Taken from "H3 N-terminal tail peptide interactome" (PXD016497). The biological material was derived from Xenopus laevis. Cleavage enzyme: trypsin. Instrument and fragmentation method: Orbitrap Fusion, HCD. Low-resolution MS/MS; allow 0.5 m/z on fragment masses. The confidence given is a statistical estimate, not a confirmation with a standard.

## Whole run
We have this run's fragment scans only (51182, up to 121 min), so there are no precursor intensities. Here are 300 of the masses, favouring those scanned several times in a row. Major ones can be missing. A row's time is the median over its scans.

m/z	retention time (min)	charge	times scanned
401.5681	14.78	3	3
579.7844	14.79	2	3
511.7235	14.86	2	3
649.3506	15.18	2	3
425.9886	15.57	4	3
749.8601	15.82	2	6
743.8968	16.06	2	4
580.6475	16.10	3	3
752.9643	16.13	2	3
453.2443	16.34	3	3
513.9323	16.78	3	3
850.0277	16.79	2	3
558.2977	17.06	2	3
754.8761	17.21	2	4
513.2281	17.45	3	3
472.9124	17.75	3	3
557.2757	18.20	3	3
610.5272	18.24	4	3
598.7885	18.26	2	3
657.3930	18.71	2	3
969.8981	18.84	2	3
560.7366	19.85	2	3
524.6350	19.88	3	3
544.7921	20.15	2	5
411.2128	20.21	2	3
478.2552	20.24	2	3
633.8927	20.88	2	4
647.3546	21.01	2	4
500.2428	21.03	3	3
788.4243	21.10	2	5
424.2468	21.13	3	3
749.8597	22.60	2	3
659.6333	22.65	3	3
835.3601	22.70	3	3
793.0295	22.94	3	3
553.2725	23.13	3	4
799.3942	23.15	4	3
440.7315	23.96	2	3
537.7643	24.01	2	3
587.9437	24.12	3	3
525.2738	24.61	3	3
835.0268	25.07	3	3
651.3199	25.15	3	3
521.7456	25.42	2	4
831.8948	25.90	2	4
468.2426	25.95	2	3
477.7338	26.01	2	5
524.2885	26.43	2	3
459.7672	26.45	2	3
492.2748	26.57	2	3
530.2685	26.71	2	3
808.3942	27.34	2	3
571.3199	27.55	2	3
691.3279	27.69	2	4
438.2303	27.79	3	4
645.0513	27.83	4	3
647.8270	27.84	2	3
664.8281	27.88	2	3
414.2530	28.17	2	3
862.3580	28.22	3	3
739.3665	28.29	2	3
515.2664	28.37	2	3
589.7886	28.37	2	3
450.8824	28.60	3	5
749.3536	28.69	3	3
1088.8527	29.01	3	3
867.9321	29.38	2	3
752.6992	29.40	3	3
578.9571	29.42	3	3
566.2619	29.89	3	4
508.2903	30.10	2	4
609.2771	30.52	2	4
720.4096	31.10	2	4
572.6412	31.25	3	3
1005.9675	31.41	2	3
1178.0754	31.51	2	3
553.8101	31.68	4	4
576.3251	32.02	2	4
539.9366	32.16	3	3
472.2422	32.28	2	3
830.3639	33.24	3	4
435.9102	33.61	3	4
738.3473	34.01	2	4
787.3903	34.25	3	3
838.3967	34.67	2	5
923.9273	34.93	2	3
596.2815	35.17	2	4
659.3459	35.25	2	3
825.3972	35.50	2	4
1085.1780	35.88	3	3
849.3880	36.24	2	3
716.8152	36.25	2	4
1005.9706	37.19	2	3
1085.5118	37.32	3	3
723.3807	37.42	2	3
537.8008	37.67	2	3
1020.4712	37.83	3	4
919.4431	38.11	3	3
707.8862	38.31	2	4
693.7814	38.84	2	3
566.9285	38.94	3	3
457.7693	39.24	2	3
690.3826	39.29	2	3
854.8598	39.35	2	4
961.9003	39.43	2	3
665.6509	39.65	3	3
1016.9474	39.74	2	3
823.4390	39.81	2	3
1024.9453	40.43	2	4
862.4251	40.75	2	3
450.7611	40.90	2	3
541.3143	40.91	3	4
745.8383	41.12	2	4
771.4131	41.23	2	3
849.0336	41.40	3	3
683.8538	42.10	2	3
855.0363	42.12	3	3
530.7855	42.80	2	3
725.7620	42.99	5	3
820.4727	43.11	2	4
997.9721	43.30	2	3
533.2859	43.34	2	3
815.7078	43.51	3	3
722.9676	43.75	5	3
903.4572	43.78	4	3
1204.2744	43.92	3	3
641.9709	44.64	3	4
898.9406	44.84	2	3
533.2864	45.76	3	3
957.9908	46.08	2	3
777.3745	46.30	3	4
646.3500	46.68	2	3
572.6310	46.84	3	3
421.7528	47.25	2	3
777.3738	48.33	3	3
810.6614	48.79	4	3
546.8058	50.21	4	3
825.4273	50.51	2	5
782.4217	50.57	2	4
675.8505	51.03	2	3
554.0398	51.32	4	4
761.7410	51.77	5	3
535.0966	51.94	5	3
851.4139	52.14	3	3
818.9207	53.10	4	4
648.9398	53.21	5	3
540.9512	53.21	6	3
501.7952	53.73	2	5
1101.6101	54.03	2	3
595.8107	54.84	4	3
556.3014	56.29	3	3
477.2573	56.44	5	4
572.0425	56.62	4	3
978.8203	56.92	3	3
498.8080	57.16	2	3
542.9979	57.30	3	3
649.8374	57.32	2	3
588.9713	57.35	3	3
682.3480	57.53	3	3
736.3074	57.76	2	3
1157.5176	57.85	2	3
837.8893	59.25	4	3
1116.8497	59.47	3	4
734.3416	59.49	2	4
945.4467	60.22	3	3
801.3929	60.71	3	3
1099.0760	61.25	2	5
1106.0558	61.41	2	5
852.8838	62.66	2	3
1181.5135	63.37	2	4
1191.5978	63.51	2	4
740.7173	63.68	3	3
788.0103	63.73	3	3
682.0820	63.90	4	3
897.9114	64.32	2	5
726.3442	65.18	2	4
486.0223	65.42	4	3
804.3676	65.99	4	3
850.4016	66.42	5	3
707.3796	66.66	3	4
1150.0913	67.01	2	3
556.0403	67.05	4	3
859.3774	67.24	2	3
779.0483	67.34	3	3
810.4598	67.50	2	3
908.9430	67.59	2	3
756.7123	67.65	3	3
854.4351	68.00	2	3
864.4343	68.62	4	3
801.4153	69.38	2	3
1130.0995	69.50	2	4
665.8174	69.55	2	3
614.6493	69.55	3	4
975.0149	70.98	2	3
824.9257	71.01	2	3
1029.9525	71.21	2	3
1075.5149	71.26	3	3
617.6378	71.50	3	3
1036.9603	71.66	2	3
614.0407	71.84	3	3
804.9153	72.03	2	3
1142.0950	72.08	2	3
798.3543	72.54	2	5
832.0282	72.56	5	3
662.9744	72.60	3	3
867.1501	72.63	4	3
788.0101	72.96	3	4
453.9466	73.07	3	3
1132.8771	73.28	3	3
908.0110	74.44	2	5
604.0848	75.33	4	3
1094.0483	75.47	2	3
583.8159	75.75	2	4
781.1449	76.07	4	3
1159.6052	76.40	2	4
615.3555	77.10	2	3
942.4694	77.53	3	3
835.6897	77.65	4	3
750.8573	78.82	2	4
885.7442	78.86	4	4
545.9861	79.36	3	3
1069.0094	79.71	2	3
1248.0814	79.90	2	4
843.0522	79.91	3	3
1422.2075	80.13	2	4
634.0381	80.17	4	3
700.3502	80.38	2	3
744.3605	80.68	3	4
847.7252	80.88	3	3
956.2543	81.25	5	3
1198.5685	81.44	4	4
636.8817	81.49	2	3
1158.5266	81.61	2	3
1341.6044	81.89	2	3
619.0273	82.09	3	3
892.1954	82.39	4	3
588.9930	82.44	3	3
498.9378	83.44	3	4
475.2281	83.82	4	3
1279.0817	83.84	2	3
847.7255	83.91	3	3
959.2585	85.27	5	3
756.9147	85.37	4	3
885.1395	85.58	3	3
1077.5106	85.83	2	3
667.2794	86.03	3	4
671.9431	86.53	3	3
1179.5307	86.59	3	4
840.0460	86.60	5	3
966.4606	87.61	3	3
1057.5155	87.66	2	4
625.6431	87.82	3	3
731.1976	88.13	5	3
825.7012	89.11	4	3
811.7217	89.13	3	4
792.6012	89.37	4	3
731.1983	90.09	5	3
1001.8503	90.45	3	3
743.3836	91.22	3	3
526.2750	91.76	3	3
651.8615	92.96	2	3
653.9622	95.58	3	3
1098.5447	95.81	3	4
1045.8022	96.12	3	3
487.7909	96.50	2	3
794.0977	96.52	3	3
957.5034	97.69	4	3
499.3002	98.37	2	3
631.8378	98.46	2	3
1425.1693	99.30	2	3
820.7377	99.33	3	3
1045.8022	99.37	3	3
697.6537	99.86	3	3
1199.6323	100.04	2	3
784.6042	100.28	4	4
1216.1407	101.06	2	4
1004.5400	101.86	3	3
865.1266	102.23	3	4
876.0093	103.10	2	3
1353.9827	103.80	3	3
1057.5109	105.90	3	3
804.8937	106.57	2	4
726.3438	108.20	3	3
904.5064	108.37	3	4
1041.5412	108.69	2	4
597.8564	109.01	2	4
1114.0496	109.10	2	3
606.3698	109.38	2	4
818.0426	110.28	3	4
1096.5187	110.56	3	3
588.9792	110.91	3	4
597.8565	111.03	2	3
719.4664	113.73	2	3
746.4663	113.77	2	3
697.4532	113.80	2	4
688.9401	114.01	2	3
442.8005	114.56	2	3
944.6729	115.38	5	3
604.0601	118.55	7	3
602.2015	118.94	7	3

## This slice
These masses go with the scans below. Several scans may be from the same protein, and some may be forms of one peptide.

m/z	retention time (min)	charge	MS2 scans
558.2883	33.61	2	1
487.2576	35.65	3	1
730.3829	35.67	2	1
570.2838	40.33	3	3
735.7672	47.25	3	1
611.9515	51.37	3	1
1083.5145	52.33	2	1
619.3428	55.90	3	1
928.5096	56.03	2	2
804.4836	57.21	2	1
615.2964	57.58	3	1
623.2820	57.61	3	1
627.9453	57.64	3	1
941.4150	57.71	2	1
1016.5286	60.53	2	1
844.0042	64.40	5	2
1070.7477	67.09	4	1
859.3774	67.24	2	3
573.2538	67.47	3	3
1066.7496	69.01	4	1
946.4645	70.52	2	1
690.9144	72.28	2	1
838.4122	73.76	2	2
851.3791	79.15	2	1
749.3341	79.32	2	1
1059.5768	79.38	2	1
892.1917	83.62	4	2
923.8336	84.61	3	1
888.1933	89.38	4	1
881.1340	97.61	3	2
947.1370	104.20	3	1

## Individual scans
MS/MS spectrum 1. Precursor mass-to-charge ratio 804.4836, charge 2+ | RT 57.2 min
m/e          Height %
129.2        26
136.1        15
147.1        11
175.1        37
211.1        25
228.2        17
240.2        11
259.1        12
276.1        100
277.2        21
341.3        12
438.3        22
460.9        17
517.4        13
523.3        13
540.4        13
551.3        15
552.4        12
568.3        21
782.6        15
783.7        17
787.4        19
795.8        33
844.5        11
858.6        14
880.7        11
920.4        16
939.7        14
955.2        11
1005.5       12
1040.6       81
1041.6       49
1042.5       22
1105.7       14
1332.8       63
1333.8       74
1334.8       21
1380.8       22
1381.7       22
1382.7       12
Leading candidate: ARLGGIPVGVIAVETR (almost certain, 99%)
Interpreted peaks:
m/z 276.1: y2
m/z 1040.6: y10
m/z 1332.8: b14
m/z 1041.6: y10 iso1
m/z 175.1: y1
m/z 795.8: p-H2O^2+
m/z 211.1: b2-NH3
m/z 1380.8: y14
m/z 1381.7: y14 iso1
m/z 438.3: b5-NH3
m/z 568.3: b6
m/z 787.4: y7
m/z 460.9: b10^2+
m/z 228.2: b2
m/z 920.4: b10
m/z 551.3: b6-NH3
m/z 517.4: b11^2+
m/z 540.4: a6
m/z 341.3: b3
m/z 259.1: y2-NH3
m/z 844.5: y8

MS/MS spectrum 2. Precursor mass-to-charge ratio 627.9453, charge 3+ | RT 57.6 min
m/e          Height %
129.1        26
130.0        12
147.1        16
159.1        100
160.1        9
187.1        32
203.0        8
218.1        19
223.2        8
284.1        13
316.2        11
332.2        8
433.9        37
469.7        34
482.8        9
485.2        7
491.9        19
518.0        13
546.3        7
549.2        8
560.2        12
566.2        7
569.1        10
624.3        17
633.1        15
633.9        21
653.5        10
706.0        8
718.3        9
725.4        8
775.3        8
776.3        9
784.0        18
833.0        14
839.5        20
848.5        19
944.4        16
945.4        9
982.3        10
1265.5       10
Leading candidate: SVEMAVPADPANLDSEAK and a calcium ion in place of two protons (+37.947 Da), position not fixed by the fragments (highly likely, 90%)
Interpreted peaks:
m/z 159.1: a2
m/z 469.7: b9^2+
m/z 187.1: b2
m/z 129.1: y1-H2O
m/z 839.5: y16-H2O^2+
m/z 218.1: y2
m/z 848.5: y16^2+
m/z 784.0: y15^2+
m/z 624.3: y12-H2O^2+
m/z 147.1: y1
m/z 944.4: y9
m/z 633.1: y12^2+
m/z 833.0: b16^2+
m/z 518.0: b10^2+ or b5
m/z 316.2: b3
m/z 1265.5: y12
m/z 945.4: y9 iso1
m/z 718.3: y14^2+
m/z 776.3: y7
m/z 775.3: y15-NH3^2+ or y15-H2O^2+
m/z 332.2: y6^2+

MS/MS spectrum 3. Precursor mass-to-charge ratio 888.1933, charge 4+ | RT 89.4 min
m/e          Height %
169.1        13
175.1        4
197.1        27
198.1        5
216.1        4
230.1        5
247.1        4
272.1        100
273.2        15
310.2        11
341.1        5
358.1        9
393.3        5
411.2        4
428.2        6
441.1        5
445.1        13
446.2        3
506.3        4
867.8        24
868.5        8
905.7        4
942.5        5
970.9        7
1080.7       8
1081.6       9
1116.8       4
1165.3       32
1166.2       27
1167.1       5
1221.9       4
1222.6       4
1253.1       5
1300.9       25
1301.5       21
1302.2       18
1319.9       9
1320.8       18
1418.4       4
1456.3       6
Leading candidate: DNQSPVPVIPPMDPVDRQIEFMPTKAPYDPR (highly likely, 90%)
Interpreted peaks:
m/z 272.1: y2
m/z 1300.9: y22^2+
m/z 867.8: y22^3+
m/z 1302.2: b23^2+
m/z 445.1: b4
m/z 358.1: b3
m/z 1080.7: y18^2+
m/z 428.2: b4-NH3
m/z 341.1: b3-NH3
m/z 230.1: b2
m/z 175.1: y1
m/z 446.2: b4 iso1

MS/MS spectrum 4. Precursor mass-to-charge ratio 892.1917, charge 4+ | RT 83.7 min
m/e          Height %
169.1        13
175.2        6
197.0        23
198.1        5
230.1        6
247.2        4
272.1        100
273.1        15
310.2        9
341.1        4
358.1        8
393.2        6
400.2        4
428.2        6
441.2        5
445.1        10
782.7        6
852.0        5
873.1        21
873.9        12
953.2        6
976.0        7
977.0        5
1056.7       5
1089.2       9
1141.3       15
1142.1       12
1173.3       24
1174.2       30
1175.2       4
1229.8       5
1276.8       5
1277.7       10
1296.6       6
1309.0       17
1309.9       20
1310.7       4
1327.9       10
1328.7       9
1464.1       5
Compared with scan 3, the neutral mass is about 15.99 Da heavier. The peaks in common include that scan's b2, b3, b4, y1 and y2. Shifted by that mass, divided by the ion's charge: scan 3's b23^2+ to 1309.9, y22^2+ to 1309.0, y22^3+ to 873.1.
Leading candidate: DNQSPVPVIPPMDPVDRQIEFM[Oxidation]PTKAPYDPR (about even, 55%) / DNQSPVPVIPPM[Oxidation]DPVDRQIEFMPTKAPYDPR (less likely, 35%)
Interpreted peaks for the first candidate:
m/z 272.1: y2
m/z 873.1: y22^3+
m/z 1309.9: b23^2+
m/z 1309.0: y22^2+
m/z 445.1: b4
m/z 358.1: b3
m/z 976.0: y25^3+
m/z 428.2: b4-NH3
m/z 175.2: y1
m/z 230.1: b2
m/z 341.1: b3-NH3

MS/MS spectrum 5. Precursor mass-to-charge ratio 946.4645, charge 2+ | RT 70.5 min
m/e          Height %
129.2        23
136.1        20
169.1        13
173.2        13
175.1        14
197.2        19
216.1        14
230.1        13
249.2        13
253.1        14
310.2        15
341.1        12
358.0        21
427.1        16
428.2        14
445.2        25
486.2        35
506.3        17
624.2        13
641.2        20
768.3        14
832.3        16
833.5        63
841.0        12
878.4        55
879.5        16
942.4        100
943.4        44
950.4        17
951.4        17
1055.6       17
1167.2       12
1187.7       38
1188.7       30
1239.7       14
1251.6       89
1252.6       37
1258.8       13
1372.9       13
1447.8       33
Relative to scan 3, the neutral mass is about 1657.83 Da lighter. Recurring here: scan 3's b2, b3, b4 and y1.
Leading candidate: DNQSPVPVIPPM[Oxidation]DPVDR (almost certain, 99%)
Interpreted peaks:
m/z 942.4: y8
m/z 1251.6: y11
m/z 943.4: y8 iso1
m/z 1252.6: y11 iso1
m/z 486.2: y4
m/z 1447.8: y13
m/z 445.2: b4
m/z 358.0: b3
m/z 641.2: b6
m/z 950.4: b9
m/z 1055.6: y9
m/z 427.1: b4-H2O
m/z 175.1: y1
m/z 768.3: y14^2+
m/z 624.2: b6-NH3
m/z 230.1: b2
m/z 341.1: b3-NH3

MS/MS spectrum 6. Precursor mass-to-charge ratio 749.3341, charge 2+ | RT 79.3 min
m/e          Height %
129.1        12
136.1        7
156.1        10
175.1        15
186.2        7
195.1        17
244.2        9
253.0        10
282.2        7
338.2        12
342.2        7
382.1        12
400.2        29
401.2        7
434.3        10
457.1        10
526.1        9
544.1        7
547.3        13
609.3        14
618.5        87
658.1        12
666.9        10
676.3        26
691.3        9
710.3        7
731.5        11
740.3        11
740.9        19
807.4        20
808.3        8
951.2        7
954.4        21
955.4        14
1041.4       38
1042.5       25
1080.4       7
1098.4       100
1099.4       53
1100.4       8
Leading candidate: FDHGSFMEIMQR (almost certain, 99%)
Interpreted peaks:
m/z 1098.4: y9
m/z 618.5: y10^2+
m/z 1099.4: y9 iso1
m/z 1041.4: y8
m/z 400.2: b3
m/z 676.3: y5
m/z 1042.5: y8 iso1
m/z 954.4: y7
m/z 807.4: y6
m/z 175.1: y1
m/z 609.3: y10-H2O^2+
m/z 955.4: y7 iso1
m/z 547.3: y4
m/z 382.1: b3-H2O
m/z 740.3: p-H2O^2+
m/z 666.9: y11-H2O^2+
m/z 434.3: y3
m/z 457.1: b4
m/z 691.3: b6
m/z 526.1: b5-H2O
m/z 808.3: y6 iso1
m/z 544.1: b5
m/z 951.2: b8
m/z 1080.4: y9-H2O
m/z 401.2: b3 iso1

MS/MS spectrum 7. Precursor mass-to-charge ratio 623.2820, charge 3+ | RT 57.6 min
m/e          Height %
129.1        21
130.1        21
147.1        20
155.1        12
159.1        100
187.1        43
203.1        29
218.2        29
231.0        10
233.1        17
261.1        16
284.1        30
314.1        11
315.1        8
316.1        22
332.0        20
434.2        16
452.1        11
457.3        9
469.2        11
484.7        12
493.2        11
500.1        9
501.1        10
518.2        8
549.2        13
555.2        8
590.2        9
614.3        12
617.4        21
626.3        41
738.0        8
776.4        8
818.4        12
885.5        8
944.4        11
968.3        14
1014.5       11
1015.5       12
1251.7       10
Relative to scan 2, the neutral mass is about 13.99 Da lighter. The peaks in common include scan 2's b2, b3, y1, y2, y7 and y9. Moved by the same mass, divided by the ion's charge: that scan's y12^2+ to 626.3.
Leading candidate: SVEMAVPADPANLDSEAK with an aluminium ion in place of three protons (+23.958 Da) (unlocalised) (highly likely, 90%)
Interpreted peaks:
m/z 159.1: a2
m/z 187.1: b2
m/z 626.3: y12^2+
m/z 218.2: y2
m/z 316.1: b3
m/z 130.1: y1-NH3
m/z 129.1: y1-H2O
m/z 147.1: y1
m/z 434.2: y4
m/z 549.2: y5
m/z 944.4: y9
m/z 500.1: b5-H2O
m/z 518.2: b5
m/z 776.4: y7

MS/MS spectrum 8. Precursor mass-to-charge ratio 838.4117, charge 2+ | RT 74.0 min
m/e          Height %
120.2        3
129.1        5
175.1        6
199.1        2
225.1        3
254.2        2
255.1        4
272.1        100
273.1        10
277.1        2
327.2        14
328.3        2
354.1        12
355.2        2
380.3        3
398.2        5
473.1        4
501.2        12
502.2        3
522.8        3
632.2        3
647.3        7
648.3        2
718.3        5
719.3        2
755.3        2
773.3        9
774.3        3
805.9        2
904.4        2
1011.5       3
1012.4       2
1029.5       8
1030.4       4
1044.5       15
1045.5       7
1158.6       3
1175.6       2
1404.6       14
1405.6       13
Leading candidate: [Gln->pyro-Glu]-QIEFMPTKAPYDPR (almost certain, 99%)
Interpreted peaks:
m/z 272.1: y2
m/z 1044.5: y9
m/z 1404.6: b12
m/z 1405.6: b12 iso1
m/z 501.2: b4
m/z 354.1: b3
m/z 1029.5: b9
m/z 647.3: y5
m/z 1045.5: y9 iso1
m/z 175.1: y1
m/z 718.3: y6
m/z 255.1: y2-NH3
m/z 1030.4: b9 iso1
m/z 473.1: a4
m/z 502.2: b4 iso1
m/z 1158.6: y10-NH3
m/z 225.1: b2
m/z 632.2: b5
m/z 120.2: imm F
m/z 1011.5: b9-H2O
m/z 522.8: y9^2+
m/z 254.2: y2-H2O
m/z 1175.6: y10
m/z 719.3: y6 iso1
m/z 355.2: b3 iso1
m/z 648.3: y5 iso1

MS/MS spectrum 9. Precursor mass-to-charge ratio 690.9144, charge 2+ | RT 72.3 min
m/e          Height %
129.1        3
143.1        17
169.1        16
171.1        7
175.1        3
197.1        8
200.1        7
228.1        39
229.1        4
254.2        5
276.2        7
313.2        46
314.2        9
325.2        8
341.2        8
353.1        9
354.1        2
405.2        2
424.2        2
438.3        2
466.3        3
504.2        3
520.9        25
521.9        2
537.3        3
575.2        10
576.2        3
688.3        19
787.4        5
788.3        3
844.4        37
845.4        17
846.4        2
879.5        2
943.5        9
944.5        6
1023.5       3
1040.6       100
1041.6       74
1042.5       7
Against scan 1, the neutral mass is about 227.14 Da lighter. The peaks in common include scan 1's y1, y2, y7, y8 and y10. Moved by the same mass: scan 1's b6 to 341.2 (b4 here).
Leading candidate: LGGIPVGVIAVETR (almost certain, 99%)
Interpreted peaks:
m/z 1040.6: y10
m/z 1041.6: y10 iso1
m/z 313.2: a4
m/z 228.1: b3
m/z 844.4: y8
m/z 520.9: y10^2+
m/z 688.3: y6
m/z 845.4: y8 iso1
m/z 143.1: a2
m/z 575.2: y5
m/z 943.5: y9
m/z 341.2: b4
m/z 171.1: b2
m/z 276.2: y2
m/z 200.1: a3
m/z 944.5: y9 iso1
m/z 787.4: y7
m/z 504.2: y4
m/z 576.2: y5 iso1
m/z 537.3: b6
m/z 788.3: y7 iso1
m/z 175.1: y1
m/z 1023.5: y10-NH3
m/z 405.2: y3
m/z 438.3: b5

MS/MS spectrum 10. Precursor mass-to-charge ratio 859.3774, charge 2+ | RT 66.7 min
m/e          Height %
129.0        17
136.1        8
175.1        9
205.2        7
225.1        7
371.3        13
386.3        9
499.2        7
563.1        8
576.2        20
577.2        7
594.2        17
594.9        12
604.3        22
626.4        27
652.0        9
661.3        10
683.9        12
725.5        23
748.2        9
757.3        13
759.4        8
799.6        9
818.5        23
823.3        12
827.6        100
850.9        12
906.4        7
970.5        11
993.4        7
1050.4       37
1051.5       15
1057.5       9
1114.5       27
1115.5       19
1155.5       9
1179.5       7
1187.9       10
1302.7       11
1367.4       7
Leading candidate: GFFDHGSFMEIM[Oxidation]QR (highly likely, 95%)
Interpreted peaks:
m/z 626.4: y10^2+
m/z 1114.5: y9
m/z 604.3: b5
m/z 576.2: a5
m/z 1115.5: y9 iso1
m/z 757.3: y12^2+
m/z 823.3: y6
m/z 683.9: y11^2+
m/z 970.5: y7
m/z 661.3: b6
m/z 1155.5: b10
m/z 1057.5: y8
m/z 175.1: y1
m/z 205.2: b2

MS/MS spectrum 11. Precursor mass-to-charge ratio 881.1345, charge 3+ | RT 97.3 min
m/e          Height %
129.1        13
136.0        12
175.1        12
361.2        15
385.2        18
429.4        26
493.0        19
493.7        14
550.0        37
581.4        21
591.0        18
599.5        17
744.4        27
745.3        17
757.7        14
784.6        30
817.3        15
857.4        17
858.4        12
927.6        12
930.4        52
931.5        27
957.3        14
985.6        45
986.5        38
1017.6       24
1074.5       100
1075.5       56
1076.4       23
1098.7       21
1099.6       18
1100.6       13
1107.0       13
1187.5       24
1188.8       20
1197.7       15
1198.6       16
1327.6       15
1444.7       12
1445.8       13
Leading candidate: RIDPVYIQIVEQLGSPELTEGER (almost certain, 99%)
Interpreted peaks:
m/z 1074.5: y10
m/z 1075.5: y10 iso1
m/z 930.4: y8
m/z 985.6: b8
m/z 550.0: b9^2+
m/z 784.6: b13^2+
m/z 744.4: b6
m/z 931.5: y8 iso1
m/z 429.4: b7^2+
m/z 1187.5: y11
m/z 1098.7: b9
m/z 581.4: b5
m/z 385.2: b3
m/z 1099.6: b9 iso1
m/z 857.4: b7
m/z 599.5: b10^2+
m/z 361.2: y3
m/z 1197.7: b10
m/z 129.1: a1
m/z 1445.8: y13 iso1
m/z 175.1: y1
m/z 136.0: imm Y
m/z 1444.7: y13

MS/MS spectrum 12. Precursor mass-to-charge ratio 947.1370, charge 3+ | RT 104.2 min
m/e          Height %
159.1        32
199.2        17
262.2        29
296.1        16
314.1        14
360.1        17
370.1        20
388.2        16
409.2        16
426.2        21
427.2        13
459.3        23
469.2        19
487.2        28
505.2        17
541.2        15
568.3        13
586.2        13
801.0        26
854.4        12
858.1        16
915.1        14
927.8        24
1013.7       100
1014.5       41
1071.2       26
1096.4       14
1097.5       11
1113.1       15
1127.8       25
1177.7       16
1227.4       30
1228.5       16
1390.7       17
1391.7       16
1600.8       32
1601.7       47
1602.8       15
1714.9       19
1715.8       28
Leading candidate: GGSWVVIDPTINPLYMELYADKDSR (almost certain, 99%)
Interpreted peaks:
m/z 1013.7: y17^2+
m/z 159.1: imm W
m/z 1600.8: y13
m/z 262.2: y2
m/z 487.2: b5
m/z 1071.2: y18^2+
m/z 801.0: y13^2+
m/z 1127.8: y19^2+
m/z 459.3: a5
m/z 370.1: b4-H2O
m/z 469.2: b5-H2O
m/z 1714.9: y14
m/z 505.2: y4
m/z 1390.7: y11
m/z 360.1: y3-NH3 or a4
m/z 388.2: b4
m/z 858.1: y14^2+
m/z 1096.4: y9
m/z 586.2: b6
m/z 568.3: b6-H2O
m/z 854.4: y7
m/z 1097.5: y9 iso1

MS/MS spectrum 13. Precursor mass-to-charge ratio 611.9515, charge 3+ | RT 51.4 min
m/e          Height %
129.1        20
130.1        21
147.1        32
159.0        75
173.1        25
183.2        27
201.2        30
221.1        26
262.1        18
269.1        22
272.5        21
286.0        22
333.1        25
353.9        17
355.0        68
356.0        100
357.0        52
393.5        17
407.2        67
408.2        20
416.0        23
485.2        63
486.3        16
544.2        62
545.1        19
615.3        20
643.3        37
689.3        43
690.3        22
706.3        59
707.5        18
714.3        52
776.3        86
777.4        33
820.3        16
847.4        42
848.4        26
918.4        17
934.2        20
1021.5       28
Leading candidate: HMFQVAWNNPSDPYK (almost certain, 99%)
Interpreted peaks:
m/z 159.0: imm W
m/z 407.2: y3
m/z 544.2: b4
m/z 706.3: y6
m/z 714.3: b6 or b12^2+
m/z 643.3: b5
m/z 147.1: y1
m/z 416.0: b3
m/z 269.1: b2
m/z 272.5: b4^2+
m/z 130.1: y1-NH3
m/z 129.1: y1-H2O
m/z 408.2: y3 iso1
m/z 934.2: y8
m/z 545.1: b4 iso1
m/z 262.1: y4^2+
m/z 353.9: y6^2+
m/z 820.3: y7

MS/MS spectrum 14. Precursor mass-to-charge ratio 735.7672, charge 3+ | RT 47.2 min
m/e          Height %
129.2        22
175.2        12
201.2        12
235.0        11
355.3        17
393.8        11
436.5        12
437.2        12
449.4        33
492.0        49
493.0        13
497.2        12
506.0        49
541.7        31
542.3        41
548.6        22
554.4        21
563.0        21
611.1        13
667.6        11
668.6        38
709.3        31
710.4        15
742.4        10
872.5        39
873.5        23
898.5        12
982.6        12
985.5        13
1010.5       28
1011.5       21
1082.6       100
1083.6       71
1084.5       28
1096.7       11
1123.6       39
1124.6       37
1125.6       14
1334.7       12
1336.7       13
Leading candidate: LKLREEQLLPIYHQVAVR (almost certain, 99%)
Interpreted peaks:
m/z 1082.6: y9
m/z 1083.6: y9 iso1
m/z 506.0: b8^2+
m/z 542.3: y9^2+
m/z 1123.6: b9
m/z 872.5: y7
m/z 449.4: b7^2+
m/z 709.3: y6
m/z 1010.5: b8
m/z 873.5: y7 iso1
m/z 1011.5: b8 iso1
m/z 355.3: b3 or y6^2+
m/z 710.4: y6 iso1
m/z 985.5: y8
m/z 611.1: b10^2+
m/z 437.2: y11^3+ or y7^2+
m/z 175.2: y1
m/z 982.6: y16^2+
m/z 667.6: b11^2+

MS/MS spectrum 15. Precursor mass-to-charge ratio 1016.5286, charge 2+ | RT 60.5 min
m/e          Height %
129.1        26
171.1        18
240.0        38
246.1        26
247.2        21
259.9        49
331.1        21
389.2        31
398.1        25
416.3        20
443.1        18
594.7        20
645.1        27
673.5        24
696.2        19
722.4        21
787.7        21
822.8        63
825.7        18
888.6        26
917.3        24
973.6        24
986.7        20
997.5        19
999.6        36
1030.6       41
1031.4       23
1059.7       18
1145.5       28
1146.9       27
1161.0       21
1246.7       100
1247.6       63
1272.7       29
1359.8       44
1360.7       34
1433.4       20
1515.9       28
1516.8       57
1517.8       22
Leading candidate: MQEKGVITDILEWKDAR (almost certain, 99%)
Interpreted peaks:
m/z 1246.7: y10
m/z 1247.6: y10 iso1
m/z 822.8: y14^2+
m/z 259.9: b2
m/z 1359.8: y11
m/z 1030.6: y8
m/z 1360.7: y11 iso1
m/z 389.2: b3
m/z 1145.5: y9
m/z 1515.9: y13
m/z 246.1: y2
m/z 917.3: y7
m/z 673.5: b6
m/z 1031.4: y8 iso1

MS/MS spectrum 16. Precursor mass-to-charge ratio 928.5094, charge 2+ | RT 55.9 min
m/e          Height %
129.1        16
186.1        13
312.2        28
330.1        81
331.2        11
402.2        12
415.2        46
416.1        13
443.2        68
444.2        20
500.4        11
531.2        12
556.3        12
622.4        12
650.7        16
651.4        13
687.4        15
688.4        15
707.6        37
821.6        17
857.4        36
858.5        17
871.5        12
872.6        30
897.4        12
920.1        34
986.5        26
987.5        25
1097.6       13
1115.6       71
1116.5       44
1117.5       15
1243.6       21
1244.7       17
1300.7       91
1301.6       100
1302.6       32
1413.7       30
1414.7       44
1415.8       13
Leading candidate: ITDIIGKEEGLGVENLR (about even, 50%) / LTDIIGKEEGIGVENLR (about even, 50%)
Interpreted peaks for the first candidate:
m/z 1300.7: y12
m/z 330.1: b3
m/z 1115.6: y10
m/z 443.2: b4
m/z 415.2: a4
m/z 1116.5: y10 iso1
m/z 707.6: y13^2+
m/z 857.4: y8
m/z 1413.7: y13
m/z 312.2: b3-H2O
m/z 986.5: y9
m/z 1243.6: y11
m/z 444.2: b4 iso1
m/z 858.5: y8 iso1
m/z 821.6: y15^2+
m/z 1244.7: y11 iso1
m/z 650.7: y12^2+
m/z 687.4: y6
m/z 1097.6: y10-H2O
m/z 556.3: b5
m/z 531.2: y4
m/z 402.2: y3
m/z 622.4: y11^2+
m/z 500.4: b9^2+

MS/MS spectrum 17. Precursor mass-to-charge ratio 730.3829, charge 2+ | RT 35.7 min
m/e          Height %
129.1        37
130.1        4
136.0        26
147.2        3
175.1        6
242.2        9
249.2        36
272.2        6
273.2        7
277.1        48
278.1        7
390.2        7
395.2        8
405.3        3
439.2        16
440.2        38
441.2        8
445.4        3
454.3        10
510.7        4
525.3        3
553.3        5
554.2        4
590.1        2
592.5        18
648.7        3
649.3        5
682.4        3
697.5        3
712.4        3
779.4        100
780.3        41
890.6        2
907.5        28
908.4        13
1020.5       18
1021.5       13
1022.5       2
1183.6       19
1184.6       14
Leading candidate: YLYLKPQDYTR (almost certain, 99%)
Interpreted peaks:
m/z 779.4: y6
m/z 277.1: b2
m/z 780.3: y6 iso1
m/z 440.2: b3
m/z 249.2: a2
m/z 907.5: y7
m/z 1183.6: y9
m/z 592.5: y9^2+
m/z 1020.5: y8
m/z 439.2: y3
m/z 908.4: y7 iso1
m/z 1021.5: b8
m/z 441.2: b3 iso1
m/z 390.2: y6^2+
m/z 175.1: y1
m/z 649.3: y10^2+
m/z 553.3: b4
m/z 510.7: y8^2+
m/z 554.2: y4
m/z 682.4: y5
m/z 525.3: a4
m/z 890.6: y7-NH3
m/z 1022.5: b8 iso1

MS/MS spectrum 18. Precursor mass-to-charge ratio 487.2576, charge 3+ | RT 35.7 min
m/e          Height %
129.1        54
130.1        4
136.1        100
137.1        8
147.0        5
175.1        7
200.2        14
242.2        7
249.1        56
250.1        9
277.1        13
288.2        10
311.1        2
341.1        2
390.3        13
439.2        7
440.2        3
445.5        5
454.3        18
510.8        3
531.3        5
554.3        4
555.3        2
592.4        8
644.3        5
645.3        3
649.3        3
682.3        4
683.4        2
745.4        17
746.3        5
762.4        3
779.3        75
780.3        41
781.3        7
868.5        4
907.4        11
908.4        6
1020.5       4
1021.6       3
Same neutral mass as scan 17, at another charge and at about the same time. The peaks in common include scan 17's y5, y6, y6^2+, y7, y8, y8^2+, y9^2+ and y10^2+.
Leading candidate: YLYLKPQDYTR (almost certain, 99%)
Interpreted peaks:
m/z 136.1: imm Y
m/z 779.3: y6
m/z 249.1: a2
m/z 780.3: y6 iso1
m/z 454.3: y7^2+
m/z 277.1: b2
m/z 390.3: y6^2+
m/z 907.4: y7
m/z 592.4: y9^2+
m/z 175.1: y1
m/z 439.2: y3
m/z 908.4: y7 iso1
m/z 554.3: y4
m/z 682.3: y5
m/z 1020.5: y8
m/z 510.8: y8^2+
m/z 440.2: b3
m/z 649.3: y10^2+
m/z 762.4: y6-NH3
m/z 683.4: y5 iso1
m/z 555.3: y4 iso1

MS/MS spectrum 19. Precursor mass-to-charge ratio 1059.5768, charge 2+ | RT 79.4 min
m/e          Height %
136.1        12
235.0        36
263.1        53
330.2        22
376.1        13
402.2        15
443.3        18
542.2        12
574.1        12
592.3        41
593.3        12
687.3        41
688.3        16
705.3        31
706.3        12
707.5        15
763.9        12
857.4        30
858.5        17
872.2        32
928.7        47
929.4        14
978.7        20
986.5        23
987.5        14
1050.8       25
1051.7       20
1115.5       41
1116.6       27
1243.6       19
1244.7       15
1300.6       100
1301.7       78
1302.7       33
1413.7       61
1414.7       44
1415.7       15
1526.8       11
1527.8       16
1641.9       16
Leading candidate: YVLTDIIGKEEGIGVENLR (almost certain, 99%)
Interpreted peaks:
m/z 1300.6: y12
m/z 1301.7: y12 iso1
m/z 1413.7: y13
m/z 263.1: b2
m/z 928.7: y17^2+
m/z 1414.7: y13 iso1
m/z 1115.5: y10
m/z 687.3: y6
m/z 592.3: b5
m/z 235.0: a2
m/z 872.2: y16^2+
m/z 705.3: b6
m/z 857.4: y8
m/z 1116.6: y10 iso1
m/z 1050.8: p-H2O^2+
m/z 986.5: y9
m/z 1243.6: y11
m/z 858.5: y8 iso1
m/z 688.3: y6 iso1
m/z 1641.9: y15
m/z 1244.7: y11 iso1
m/z 402.2: y3
m/z 707.5: y13^2+ or b13-H2O^2+
m/z 987.5: y9 iso1
m/z 376.1: b3
m/z 706.3: b6 iso1
m/z 574.1: b5-H2O
m/z 763.9: y14^2+
m/z 593.3: b5 iso1
m/z 1526.8: y14

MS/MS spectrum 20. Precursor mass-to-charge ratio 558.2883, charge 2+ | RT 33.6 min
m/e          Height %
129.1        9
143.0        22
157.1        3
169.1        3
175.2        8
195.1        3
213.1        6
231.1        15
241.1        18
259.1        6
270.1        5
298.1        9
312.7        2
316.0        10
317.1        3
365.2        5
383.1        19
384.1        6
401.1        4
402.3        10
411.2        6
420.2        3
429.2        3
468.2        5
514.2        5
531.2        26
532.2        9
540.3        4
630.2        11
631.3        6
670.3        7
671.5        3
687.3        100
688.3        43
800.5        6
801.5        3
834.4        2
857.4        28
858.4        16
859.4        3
Leading candidate: EEGIGVENLR (about even, 50%) / EEGLGVENLR (about even, 50%)
Interpreted peaks for the first candidate:
m/z 687.3: y6
m/z 688.3: y6 iso1
m/z 857.4: y8
m/z 531.2: y4
m/z 241.1: b2-H2O
m/z 858.4: y8 iso1
m/z 231.1: a2
m/z 630.2: y5
m/z 316.0: b3
m/z 402.3: y3
m/z 298.1: b3-H2O
m/z 532.2: y4 iso1
m/z 175.2: y1
m/z 670.3: y6-NH3
m/z 800.5: y7
m/z 259.1: b2
m/z 411.2: b4-H2O
m/z 631.3: y5 iso1
m/z 270.1: y2-H2O
m/z 468.2: b5-H2O
m/z 514.2: y4-NH3
m/z 401.1: a4
m/z 801.5: y7 iso1
m/z 157.1: y1-H2O

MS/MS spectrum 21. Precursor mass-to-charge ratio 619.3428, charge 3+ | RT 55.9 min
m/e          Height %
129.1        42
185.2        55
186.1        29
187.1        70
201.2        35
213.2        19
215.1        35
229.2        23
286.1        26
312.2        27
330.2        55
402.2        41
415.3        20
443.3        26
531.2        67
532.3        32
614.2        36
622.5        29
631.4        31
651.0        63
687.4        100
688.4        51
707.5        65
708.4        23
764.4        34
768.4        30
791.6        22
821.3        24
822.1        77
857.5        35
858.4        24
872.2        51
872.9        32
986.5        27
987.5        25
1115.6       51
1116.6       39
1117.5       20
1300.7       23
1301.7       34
Leading candidate: ITDIIGKEEGLGVENLR (about even, 50%) / LTDIIGKEEGIGVENLR (about even, 50%)
Interpreted peaks for the first candidate:
m/z 687.4: y6
m/z 187.1: a2
m/z 531.2: y4
m/z 707.5: y13^2+
m/z 651.0: y12^2+
m/z 330.2: b3
m/z 1115.6: y10
m/z 688.4: y6 iso1
m/z 872.2: y16^2+
m/z 402.2: y3
m/z 1116.6: y10 iso1
m/z 614.2: b12^2+
m/z 215.1: b2
m/z 857.5: y8
m/z 764.4: y14^2+
m/z 532.3: y4 iso1
m/z 622.5: y11^2+
m/z 986.5: y9
m/z 312.2: b3-H2O
m/z 443.3: b4
m/z 821.3: y15^2+
m/z 858.4: y8 iso1
m/z 1300.7: y12
m/z 415.3: y11^3+ or a4

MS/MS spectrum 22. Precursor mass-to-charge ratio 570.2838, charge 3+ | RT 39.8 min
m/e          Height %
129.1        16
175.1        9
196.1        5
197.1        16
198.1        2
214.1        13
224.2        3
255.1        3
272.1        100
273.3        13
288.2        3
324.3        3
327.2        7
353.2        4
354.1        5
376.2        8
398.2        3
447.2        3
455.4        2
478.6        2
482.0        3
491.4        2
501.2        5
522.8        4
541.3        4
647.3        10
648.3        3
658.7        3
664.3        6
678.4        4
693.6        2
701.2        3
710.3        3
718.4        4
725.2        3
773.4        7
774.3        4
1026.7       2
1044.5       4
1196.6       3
Against scan 8, this peptide measures about 33.02 Da heavier. Shared peaks include scan 8's y1, y2, y5 and y6.
Leading candidate: QIEFM[Oxidation]PTKAPYDPR (highly likely, 90%)
Interpreted peaks:
m/z 272.1: y2
m/z 214.1: a2
m/z 647.3: y5
m/z 175.1: y1
m/z 354.1: b3-NH3
m/z 501.2: b4-NH3
m/z 718.4: y6
m/z 353.2: b3-H2O
m/z 224.2: b2-H2O
m/z 324.3: y5^2+
m/z 255.1: y2-NH3
m/z 710.3: b12-H2O^2+

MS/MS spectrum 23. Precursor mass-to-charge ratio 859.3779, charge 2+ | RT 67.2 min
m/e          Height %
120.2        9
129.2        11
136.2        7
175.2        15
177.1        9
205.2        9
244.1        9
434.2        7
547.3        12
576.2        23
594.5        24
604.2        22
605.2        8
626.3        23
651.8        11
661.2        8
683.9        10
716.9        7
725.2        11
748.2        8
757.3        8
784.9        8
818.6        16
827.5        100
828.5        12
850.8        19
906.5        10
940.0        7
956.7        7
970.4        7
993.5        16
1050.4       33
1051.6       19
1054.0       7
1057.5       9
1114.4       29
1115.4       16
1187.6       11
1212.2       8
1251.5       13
Same precursor as scan 10. A modification may sit on another residue here, which would move the fragments between the two sites. The peaks in common include scan 10's b6, y1, y7, y8, y9, y10^2+, y11^2+ and y12^2+.
Leading candidate: GFFDHGSFM[Oxidation]EIMQR (almost certain, 98%)
Interpreted peaks:
m/z 1114.4: y9
m/z 576.2: a5
m/z 626.3: y10^2+
m/z 604.2: b5
m/z 1115.4: y9 iso1
m/z 175.2: y1
m/z 1251.5: y10
m/z 547.3: y4
m/z 683.9: y11^2+
m/z 120.2: imm F
m/z 1057.5: y8
m/z 205.2: b2
m/z 177.1: a2
m/z 748.2: b7
m/z 605.2: b5 iso1
m/z 661.2: b6
m/z 757.3: y12^2+
m/z 434.2: y3
m/z 970.4: y7

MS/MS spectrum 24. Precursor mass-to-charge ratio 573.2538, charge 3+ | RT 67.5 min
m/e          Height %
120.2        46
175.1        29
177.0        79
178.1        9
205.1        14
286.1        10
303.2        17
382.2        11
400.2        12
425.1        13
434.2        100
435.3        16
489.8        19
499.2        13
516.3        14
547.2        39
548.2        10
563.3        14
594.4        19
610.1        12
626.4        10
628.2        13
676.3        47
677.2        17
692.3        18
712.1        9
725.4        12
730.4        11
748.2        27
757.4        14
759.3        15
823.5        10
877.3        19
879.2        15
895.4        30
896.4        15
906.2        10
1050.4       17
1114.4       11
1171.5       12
Same neutral mass as scan 10, in a different charge state. A modification may sit on another residue here, which would move the fragments between the two sites. Recurring here: that scan's b2, y1, y6, y9, y10^2+ and y12^2+.
Leading candidate: GFFDHGSFM[Oxidation]EIMQR (almost certain, 99%)
Interpreted peaks:
m/z 434.2: y3
m/z 177.0: a2
m/z 676.3: y5
m/z 120.2: imm F
m/z 547.2: y4
m/z 895.4: b8
m/z 175.1: y1
m/z 748.2: b7
m/z 877.3: b8-H2O
m/z 677.2: y5 iso1
m/z 303.2: y2
m/z 435.3: y3 iso1
m/z 896.4: b8 iso1
m/z 757.4: y12^2+
m/z 205.1: b2
m/z 1171.5: b10
m/z 1114.4: y9
m/z 548.2: y4 iso1
m/z 286.1: y2-NH3
m/z 823.5: y6
m/z 626.4: y10^2+

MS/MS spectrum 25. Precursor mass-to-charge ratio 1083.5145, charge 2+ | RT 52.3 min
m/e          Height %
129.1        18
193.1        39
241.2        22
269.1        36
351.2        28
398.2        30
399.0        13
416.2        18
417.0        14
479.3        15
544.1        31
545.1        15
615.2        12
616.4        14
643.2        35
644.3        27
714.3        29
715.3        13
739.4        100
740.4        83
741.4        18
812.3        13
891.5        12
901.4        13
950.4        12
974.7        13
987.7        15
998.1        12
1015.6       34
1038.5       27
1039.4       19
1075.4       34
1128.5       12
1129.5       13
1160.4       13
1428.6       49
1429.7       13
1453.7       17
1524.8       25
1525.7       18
Against scan 13, the neutral mass is about 332.18 Da heavier. Shared peaks include that scan's b2, b3, b4 and b5. Moved by the same mass: scan 13's y1 to 479.3 (y4 here), y3 to 739.4 (y6 here), y6 to 1038.5 (y9 here).
Leading candidate: HMFQVAWNNPSDPYKGFK (almost certain, 99%)
Interpreted peaks:
m/z 739.4: y6
m/z 269.1: b2
m/z 643.2: b5
m/z 1075.4: p-NH3^2+
m/z 544.1: b4
m/z 398.2: b3-H2O
m/z 714.3: b6
m/z 351.2: y3
m/z 1038.5: y9
m/z 1524.8: b13
m/z 241.2: a2
m/z 1039.4: y9 iso1
m/z 1525.7: b13 iso1
m/z 129.1: y1-H2O
m/z 416.2: b3
m/z 479.3: y4
m/z 715.3: b6 iso1
m/z 1128.5: b9

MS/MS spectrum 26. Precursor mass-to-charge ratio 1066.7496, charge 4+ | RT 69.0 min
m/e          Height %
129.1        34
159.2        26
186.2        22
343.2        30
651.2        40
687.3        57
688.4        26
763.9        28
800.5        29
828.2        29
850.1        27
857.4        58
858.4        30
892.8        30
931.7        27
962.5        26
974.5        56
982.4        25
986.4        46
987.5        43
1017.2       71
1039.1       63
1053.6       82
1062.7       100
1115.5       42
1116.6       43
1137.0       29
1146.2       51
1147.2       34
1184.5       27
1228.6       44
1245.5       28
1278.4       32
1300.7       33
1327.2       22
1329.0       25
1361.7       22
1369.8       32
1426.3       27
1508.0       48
Leading candidate: ISSM[Oxidation]NSAHC[Dioxidation]EHVEDEGESRYVLTDIIGKEEGIGVENLR (less likely, 30%) / something else (more likely than not, 70%)
Interpreted peaks:
m/z 857.4: y8
m/z 687.3: y6
m/z 974.5: y26^3+
m/z 986.4: y9
m/z 1115.5: y10
m/z 1300.7: y12
m/z 1369.8: b24^2+
m/z 858.4: y8 iso1
m/z 892.8: y24^3+
m/z 800.5: y7
m/z 763.9: y14^2+
m/z 850.1: y23^3+
m/z 1426.3: b25^2+
m/z 688.4: y6 iso1

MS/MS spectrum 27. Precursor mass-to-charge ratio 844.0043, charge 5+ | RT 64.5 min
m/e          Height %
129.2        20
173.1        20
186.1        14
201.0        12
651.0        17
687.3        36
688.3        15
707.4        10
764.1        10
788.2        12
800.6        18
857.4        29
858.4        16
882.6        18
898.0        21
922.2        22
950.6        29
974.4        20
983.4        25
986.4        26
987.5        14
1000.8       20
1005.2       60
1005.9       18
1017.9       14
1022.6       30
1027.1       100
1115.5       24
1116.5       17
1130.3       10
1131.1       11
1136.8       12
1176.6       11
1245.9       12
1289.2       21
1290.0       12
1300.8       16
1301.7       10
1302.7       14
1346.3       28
Compared with scan 19, this peptide measures about 2097.85 Da heavier. Shared peaks include scan 19's y6, y8, y9, y10 and y14^2+.
Leading candidate: ISSMNSAHCEHVEDEGESRYVLTDIIGKEEGIGVENLR (highly likely, 90%)
Interpreted peaks:
m/z 687.3: y6
m/z 857.4: y8
m/z 986.4: y9
m/z 1115.5: y10
m/z 173.1: a2
m/z 974.4: y26^3+
m/z 651.0: y12^2+
m/z 1116.5: y10 iso1
m/z 858.4: y8 iso1
m/z 688.3: y6 iso1
m/z 987.5: y9 iso1
m/z 201.0: b2
m/z 1245.9: y22^2+
m/z 764.1: y14^2+
m/z 1130.3: y30^3+
m/z 707.4: y13^2+

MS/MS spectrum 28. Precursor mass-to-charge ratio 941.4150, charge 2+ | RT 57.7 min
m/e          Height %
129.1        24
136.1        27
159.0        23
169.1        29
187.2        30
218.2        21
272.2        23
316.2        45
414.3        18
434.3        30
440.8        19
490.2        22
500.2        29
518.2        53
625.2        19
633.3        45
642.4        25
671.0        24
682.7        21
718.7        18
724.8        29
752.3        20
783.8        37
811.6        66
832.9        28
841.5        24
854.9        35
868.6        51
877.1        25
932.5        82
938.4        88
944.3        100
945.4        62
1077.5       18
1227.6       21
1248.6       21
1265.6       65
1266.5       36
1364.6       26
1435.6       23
Leading candidate: SVEMAVPADPANLDSEAK and a calcium ion in place of two protons (+37.947 Da), position not fixed by the fragments (about even, 40%) / something else (about even, 60%)
Interpreted peaks:
m/z 944.3: y9
m/z 938.4: b9
m/z 932.5: p-H2O^2+
m/z 1265.6: y12
m/z 945.4: y9 iso1
m/z 518.2: b5
m/z 633.3: y12^2+
m/z 316.2: b3
m/z 783.8: y15^2+
m/z 1266.5: y12 iso1
m/z 434.3: y4
m/z 187.2: b2
m/z 500.2: b5-H2O
m/z 169.1: b2-H2O
m/z 1364.6: y13
m/z 129.1: y1-H2O
m/z 159.0: a2
m/z 1435.6: y14
m/z 490.2: a5
m/z 1248.6: y12-NH3
m/z 682.7: y13^2+
m/z 218.2: y2
m/z 718.7: y14^2+

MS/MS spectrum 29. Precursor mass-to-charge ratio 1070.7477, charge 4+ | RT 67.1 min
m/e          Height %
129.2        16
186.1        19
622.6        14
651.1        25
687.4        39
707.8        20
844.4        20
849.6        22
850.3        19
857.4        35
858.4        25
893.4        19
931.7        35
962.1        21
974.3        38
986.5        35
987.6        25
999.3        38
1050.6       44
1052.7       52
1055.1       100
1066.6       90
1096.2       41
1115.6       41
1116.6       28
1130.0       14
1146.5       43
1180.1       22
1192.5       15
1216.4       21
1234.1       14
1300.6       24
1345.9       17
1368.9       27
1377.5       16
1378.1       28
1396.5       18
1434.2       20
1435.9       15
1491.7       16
Leading candidate: ISSM[Oxidation]NSAHC[Trioxidation]EHVEDEGESRYVLTDIIGKEEGIGVENLR (less likely, 30%) / something else (more likely than not, 70%)
Interpreted peaks:
m/z 1066.6: p-H2O^4+
m/z 1050.6: y19-H2O^2+
m/z 1146.5: y30^3+
m/z 1115.6: y10
m/z 1096.2: y29^3+
m/z 687.4: y6
m/z 974.3: y26^3+
m/z 857.4: y8
m/z 986.5: y9
m/z 1116.6: y10 iso1
m/z 651.1: y12^2+
m/z 987.6: y9 iso1
m/z 858.4: y8 iso1
m/z 1300.6: y12
m/z 1434.2: b25^2+
m/z 844.4: b8
m/z 1396.5: y25^2+
m/z 1377.5: b24^2+
m/z 622.6: y11^2+

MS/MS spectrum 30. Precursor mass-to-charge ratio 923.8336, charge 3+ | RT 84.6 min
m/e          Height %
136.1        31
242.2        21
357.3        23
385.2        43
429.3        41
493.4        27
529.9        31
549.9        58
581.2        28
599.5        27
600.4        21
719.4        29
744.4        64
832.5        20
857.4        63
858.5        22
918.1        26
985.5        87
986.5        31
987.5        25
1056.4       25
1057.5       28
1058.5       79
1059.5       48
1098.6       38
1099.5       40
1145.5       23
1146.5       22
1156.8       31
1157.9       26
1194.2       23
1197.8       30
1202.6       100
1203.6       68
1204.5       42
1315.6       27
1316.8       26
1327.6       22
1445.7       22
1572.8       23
Relative to scan 11, this peptide measures about 128.10 Da heavier. Recurring here: that scan's b6, b7, b7^2+, b8, b9, b9^2+, b10 and b10^2+. Shifted by that mass: that scan's y8 to 1058.5 (y9 here), y10 to 1202.6 (y11 here), y11 to 1315.6 (y12 here), y13 to 1572.8 (y14 here).
Leading candidate: RIDPVYIQIVEQLGSPELTEGERK (almost certain, 99%)
Interpreted peaks:
m/z 1202.6: y11
m/z 985.5: b8
m/z 1058.5: y9
m/z 1203.6: y11 iso1
m/z 744.4: b6
m/z 857.4: b7
m/z 549.9: b9^2+
m/z 1059.5: y9 iso1
m/z 385.2: b3
m/z 429.3: b7^2+
m/z 1098.6: b9
m/z 136.1: imm Y
m/z 529.9: y9^2+
m/z 986.5: b8 iso1
m/z 1197.8: b10
m/z 719.4: y6
m/z 581.2: b5
m/z 493.4: b8^2+
m/z 599.5: b10^2+
m/z 1315.6: y12
m/z 1316.8: y12 iso1
m/z 918.1: p-H2O^3+
m/z 1572.8: y14
m/z 357.3: a3
m/z 1145.5: y10
m/z 858.5: b7 iso1
m/z 242.2: a2
m/z 832.5: y7

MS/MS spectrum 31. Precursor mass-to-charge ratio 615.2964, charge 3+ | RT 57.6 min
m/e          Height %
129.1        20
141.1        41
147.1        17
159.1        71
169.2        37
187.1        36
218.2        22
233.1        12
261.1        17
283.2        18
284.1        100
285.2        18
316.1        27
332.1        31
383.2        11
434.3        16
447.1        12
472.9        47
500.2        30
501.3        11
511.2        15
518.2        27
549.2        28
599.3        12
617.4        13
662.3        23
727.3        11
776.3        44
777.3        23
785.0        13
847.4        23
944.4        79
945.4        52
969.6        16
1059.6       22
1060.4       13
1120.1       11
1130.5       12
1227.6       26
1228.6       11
Compared with scan 7, the neutral mass is about 23.96 Da lighter. Recurring here: scan 7's b3, b5, y1, y2, y4, y5, y7 and y9.
Leading candidate: SVEMAVPADPANLDSEAK (almost certain, 99%)
Interpreted peaks:
m/z 944.4: y9
m/z 159.1: a2
m/z 945.4: y9 iso1
m/z 472.9: y9^2+
m/z 776.3: y7
m/z 169.2: b2-H2O
m/z 187.1: b2
m/z 500.2: b5-H2O
m/z 549.2: y5
m/z 316.1: b3
m/z 518.2: b5
m/z 1227.6: y12
m/z 777.3: y7 iso1
m/z 847.4: y8
m/z 662.3: y6
m/z 1059.6: y10
m/z 218.2: y2
m/z 129.1: y1-H2O
m/z 147.1: y1
m/z 434.3: y4
m/z 1060.4: y10 iso1
m/z 447.1: b4
m/z 1130.5: y11
m/z 599.3: b6-H2O
m/z 501.3: b5-H2O iso1
m/z 1228.6: y12 iso1

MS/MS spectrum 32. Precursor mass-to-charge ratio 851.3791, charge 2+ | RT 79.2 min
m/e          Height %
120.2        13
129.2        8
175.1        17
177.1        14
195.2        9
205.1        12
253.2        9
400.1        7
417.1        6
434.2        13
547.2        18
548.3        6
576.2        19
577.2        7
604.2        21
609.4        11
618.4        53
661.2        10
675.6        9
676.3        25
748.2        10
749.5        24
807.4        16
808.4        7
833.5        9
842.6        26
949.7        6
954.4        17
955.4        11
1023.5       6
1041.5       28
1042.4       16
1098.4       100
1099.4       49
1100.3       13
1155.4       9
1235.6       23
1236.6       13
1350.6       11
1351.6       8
Compared with scan 24, the neutral mass is about 16.00 Da lighter. Recurring here: scan 24's b2, b7, y1, y3, y4 and y5. Moved by the same mass, divided by the ion's charge: scan 24's b10 to 1155.4, y6 to 807.4, y9 to 1098.4, y10^2+ to 618.4, y12^2+ to 749.5.
Leading candidate: GFFDHGSFMEIMQR (almost certain, 99%)
Interpreted peaks:
m/z 1098.4: y9
m/z 618.4: y10^2+
m/z 1099.4: y9 iso1
m/z 1041.5: y8
m/z 842.6: p-H2O^2+
m/z 676.3: y5
m/z 749.5: y12^2+
m/z 1235.6: y10
m/z 604.2: b5
m/z 576.2: a5
m/z 547.2: y4
m/z 175.1: y1
m/z 954.4: y7
m/z 807.4: y6
m/z 1042.4: y8 iso1
m/z 177.1: a2
m/z 120.2: imm F
m/z 434.2: y3
m/z 1236.6: y10 iso1
m/z 205.1: b2
m/z 609.4: y10-H2O^2+
m/z 1350.6: y11
m/z 955.4: y7 iso1
m/z 661.2: b6
m/z 748.2: b7
m/z 1155.4: b10
m/z 1351.6: y11 iso1
m/z 808.4: y6 iso1
m/z 1023.5: y8-H2O
m/z 417.1: y3-NH3
m/z 548.3: y4 iso1

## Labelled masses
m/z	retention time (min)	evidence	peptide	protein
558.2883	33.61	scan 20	EEGIGVENLR (I or L uncertain)	acetyl-CoA carboxylase (A0A1L8HZX3)
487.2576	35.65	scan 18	YLYLKPQDYTR	acetyl-CoA carboxylase (A0A1L8HZX3)
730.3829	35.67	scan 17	YLYLKPQDYTR	acetyl-CoA carboxylase (A0A1L8HZX3)
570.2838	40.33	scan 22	QIEFM[Oxidation]PTKAPYDPR	acetyl-CoA carboxylase (A0A1L8HZX3)
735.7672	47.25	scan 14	LKLREEQLLPIYHQVAVR	acetyl-CoA carboxylase (A0A1L8HZX3)
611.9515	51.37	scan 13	HMFQVAWNNPSDPYK	acetyl-CoA carboxylase (A0A1L8HZX3)
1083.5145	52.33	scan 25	HMFQVAWNNPSDPYKGFK	acetyl-CoA carboxylase (A0A1L8HZX3)
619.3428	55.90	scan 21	ITDIIGKEEGLGVENLR (I or L uncertain)	acetyl-CoA carboxylase (A0A1L8HZX3)
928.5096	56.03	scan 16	ITDIIGKEEGLGVENLR (I or L uncertain)	acetyl-CoA carboxylase (A0A1L8HZX3)
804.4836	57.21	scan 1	ARLGGIPVGVIAVETR	acetyl-CoA carboxylase (A0A1L8HZX3)
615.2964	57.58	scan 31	SVEMAVPADPANLDSEAK	acetyl-CoA carboxylase (A0A1L8HZX3)
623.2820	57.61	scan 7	SVEMAVPADPANLDSEAK + an aluminium ion in place of three protons (+23.958 Da) (site open)	acetyl-CoA carboxylase (A0A1L8HZX3)
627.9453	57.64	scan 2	SVEMAVPADPANLDSEAK, carrying a calcium ion in place of two protons (+37.947 Da) at an undetermined site	acetyl-CoA carboxylase (A0A1L8HZX3)
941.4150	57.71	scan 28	SVEMAVPADPANLDSEAK + a calcium ion in place of two protons (+37.947 Da) (site open) (only a guess)	acetyl-CoA carboxylase (A0A1L8HZX3), if the peptide is right
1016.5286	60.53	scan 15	MQEKGVITDILEWKDAR	acetyl-CoA carboxylase (A0A1L8HZX3)
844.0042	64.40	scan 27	ISSMNSAHCEHVEDEGESRYVLTDIIGKEEGIGVENLR	acetyl-CoA carboxylase (A0A1L8HZX3)
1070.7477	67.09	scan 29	ISSM[Oxidation]NSAHC[Trioxidation]EHVEDEGESRYVLTDIIGKEEGIGVENLR (only a guess)	acetyl-CoA carboxylase (A0A1L8HZX3), if the peptide is right
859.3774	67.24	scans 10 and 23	GFFDHGSFM[Oxidation]EIMQR	acetyl-CoA carboxylase (A0A1L8HZX3)
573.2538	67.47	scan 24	GFFDHGSFM[Oxidation]EIMQR	acetyl-CoA carboxylase (A0A1L8HZX3)
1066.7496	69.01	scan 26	ISSM[Oxidation]NSAHC[Dioxidation]EHVEDEGESRYVLTDIIGKEEGIGVENLR (only a guess)	acetyl-CoA carboxylase (A0A1L8HZX3), if the peptide is right
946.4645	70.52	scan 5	DNQSPVPVIPPM[Oxidation]DPVDR	acetyl-CoA carboxylase (A0A1L8HZX3)
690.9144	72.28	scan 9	LGGIPVGVIAVETR	acetyl-CoA carboxylase (A0A1L8HZX3)
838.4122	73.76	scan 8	[Gln->pyro-Glu]-QIEFMPTKAPYDPR	acetyl-CoA carboxylase (A0A1L8HZX3)
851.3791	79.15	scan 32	GFFDHGSFMEIMQR	acetyl-CoA carboxylase (A0A1L8HZX3)
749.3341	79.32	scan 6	FDHGSFMEIMQR	acetyl-CoA carboxylase (A0A1L8HZX3)
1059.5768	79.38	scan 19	YVLTDIIGKEEGIGVENLR	acetyl-CoA carboxylase (A0A1L8HZX3)
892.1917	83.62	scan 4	DNQSPVPVIPPMDPVDRQIEFM[Oxidation]PTKAPYDPR (site uncertain)	acetyl-CoA carboxylase (A0A1L8HZX3)
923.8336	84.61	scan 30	RIDPVYIQIVEQLGSPELTEGERK	acetyl-CoA carboxylase (A0A1L8HZX3)
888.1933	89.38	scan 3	DNQSPVPVIPPMDPVDRQIEFMPTKAPYDPR	acetyl-CoA carboxylase (A0A1L8HZX3)
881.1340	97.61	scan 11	RIDPVYIQIVEQLGSPELTEGER	acetyl-CoA carboxylase (A0A1L8HZX3)
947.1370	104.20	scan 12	GGSWVVIDPTINPLYMELYADKDSR	acetyl-CoA carboxylase (A0A1L8HZX3)

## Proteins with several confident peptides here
- Scans 1, 2, 3, 4, 5, 6, 7, 8, 9, 10, 11, 12, 13, 14, 15, 16, 17, 18, 19, 20, 21, 22, 23, 24, 25, 27, 30, 31 and 32: 20 peptides of acetyl-CoA carboxylase (LOC108715603, A0A1L8HZX3). These scans cover residues 1811-1877, 1984-2014, 2032-2045, 2055-2088, 2169-2193, 2218-2241, 2247-2264 and 2275-2291 of its 2426 residues. Scans 26, 28 and 29 may belong here too.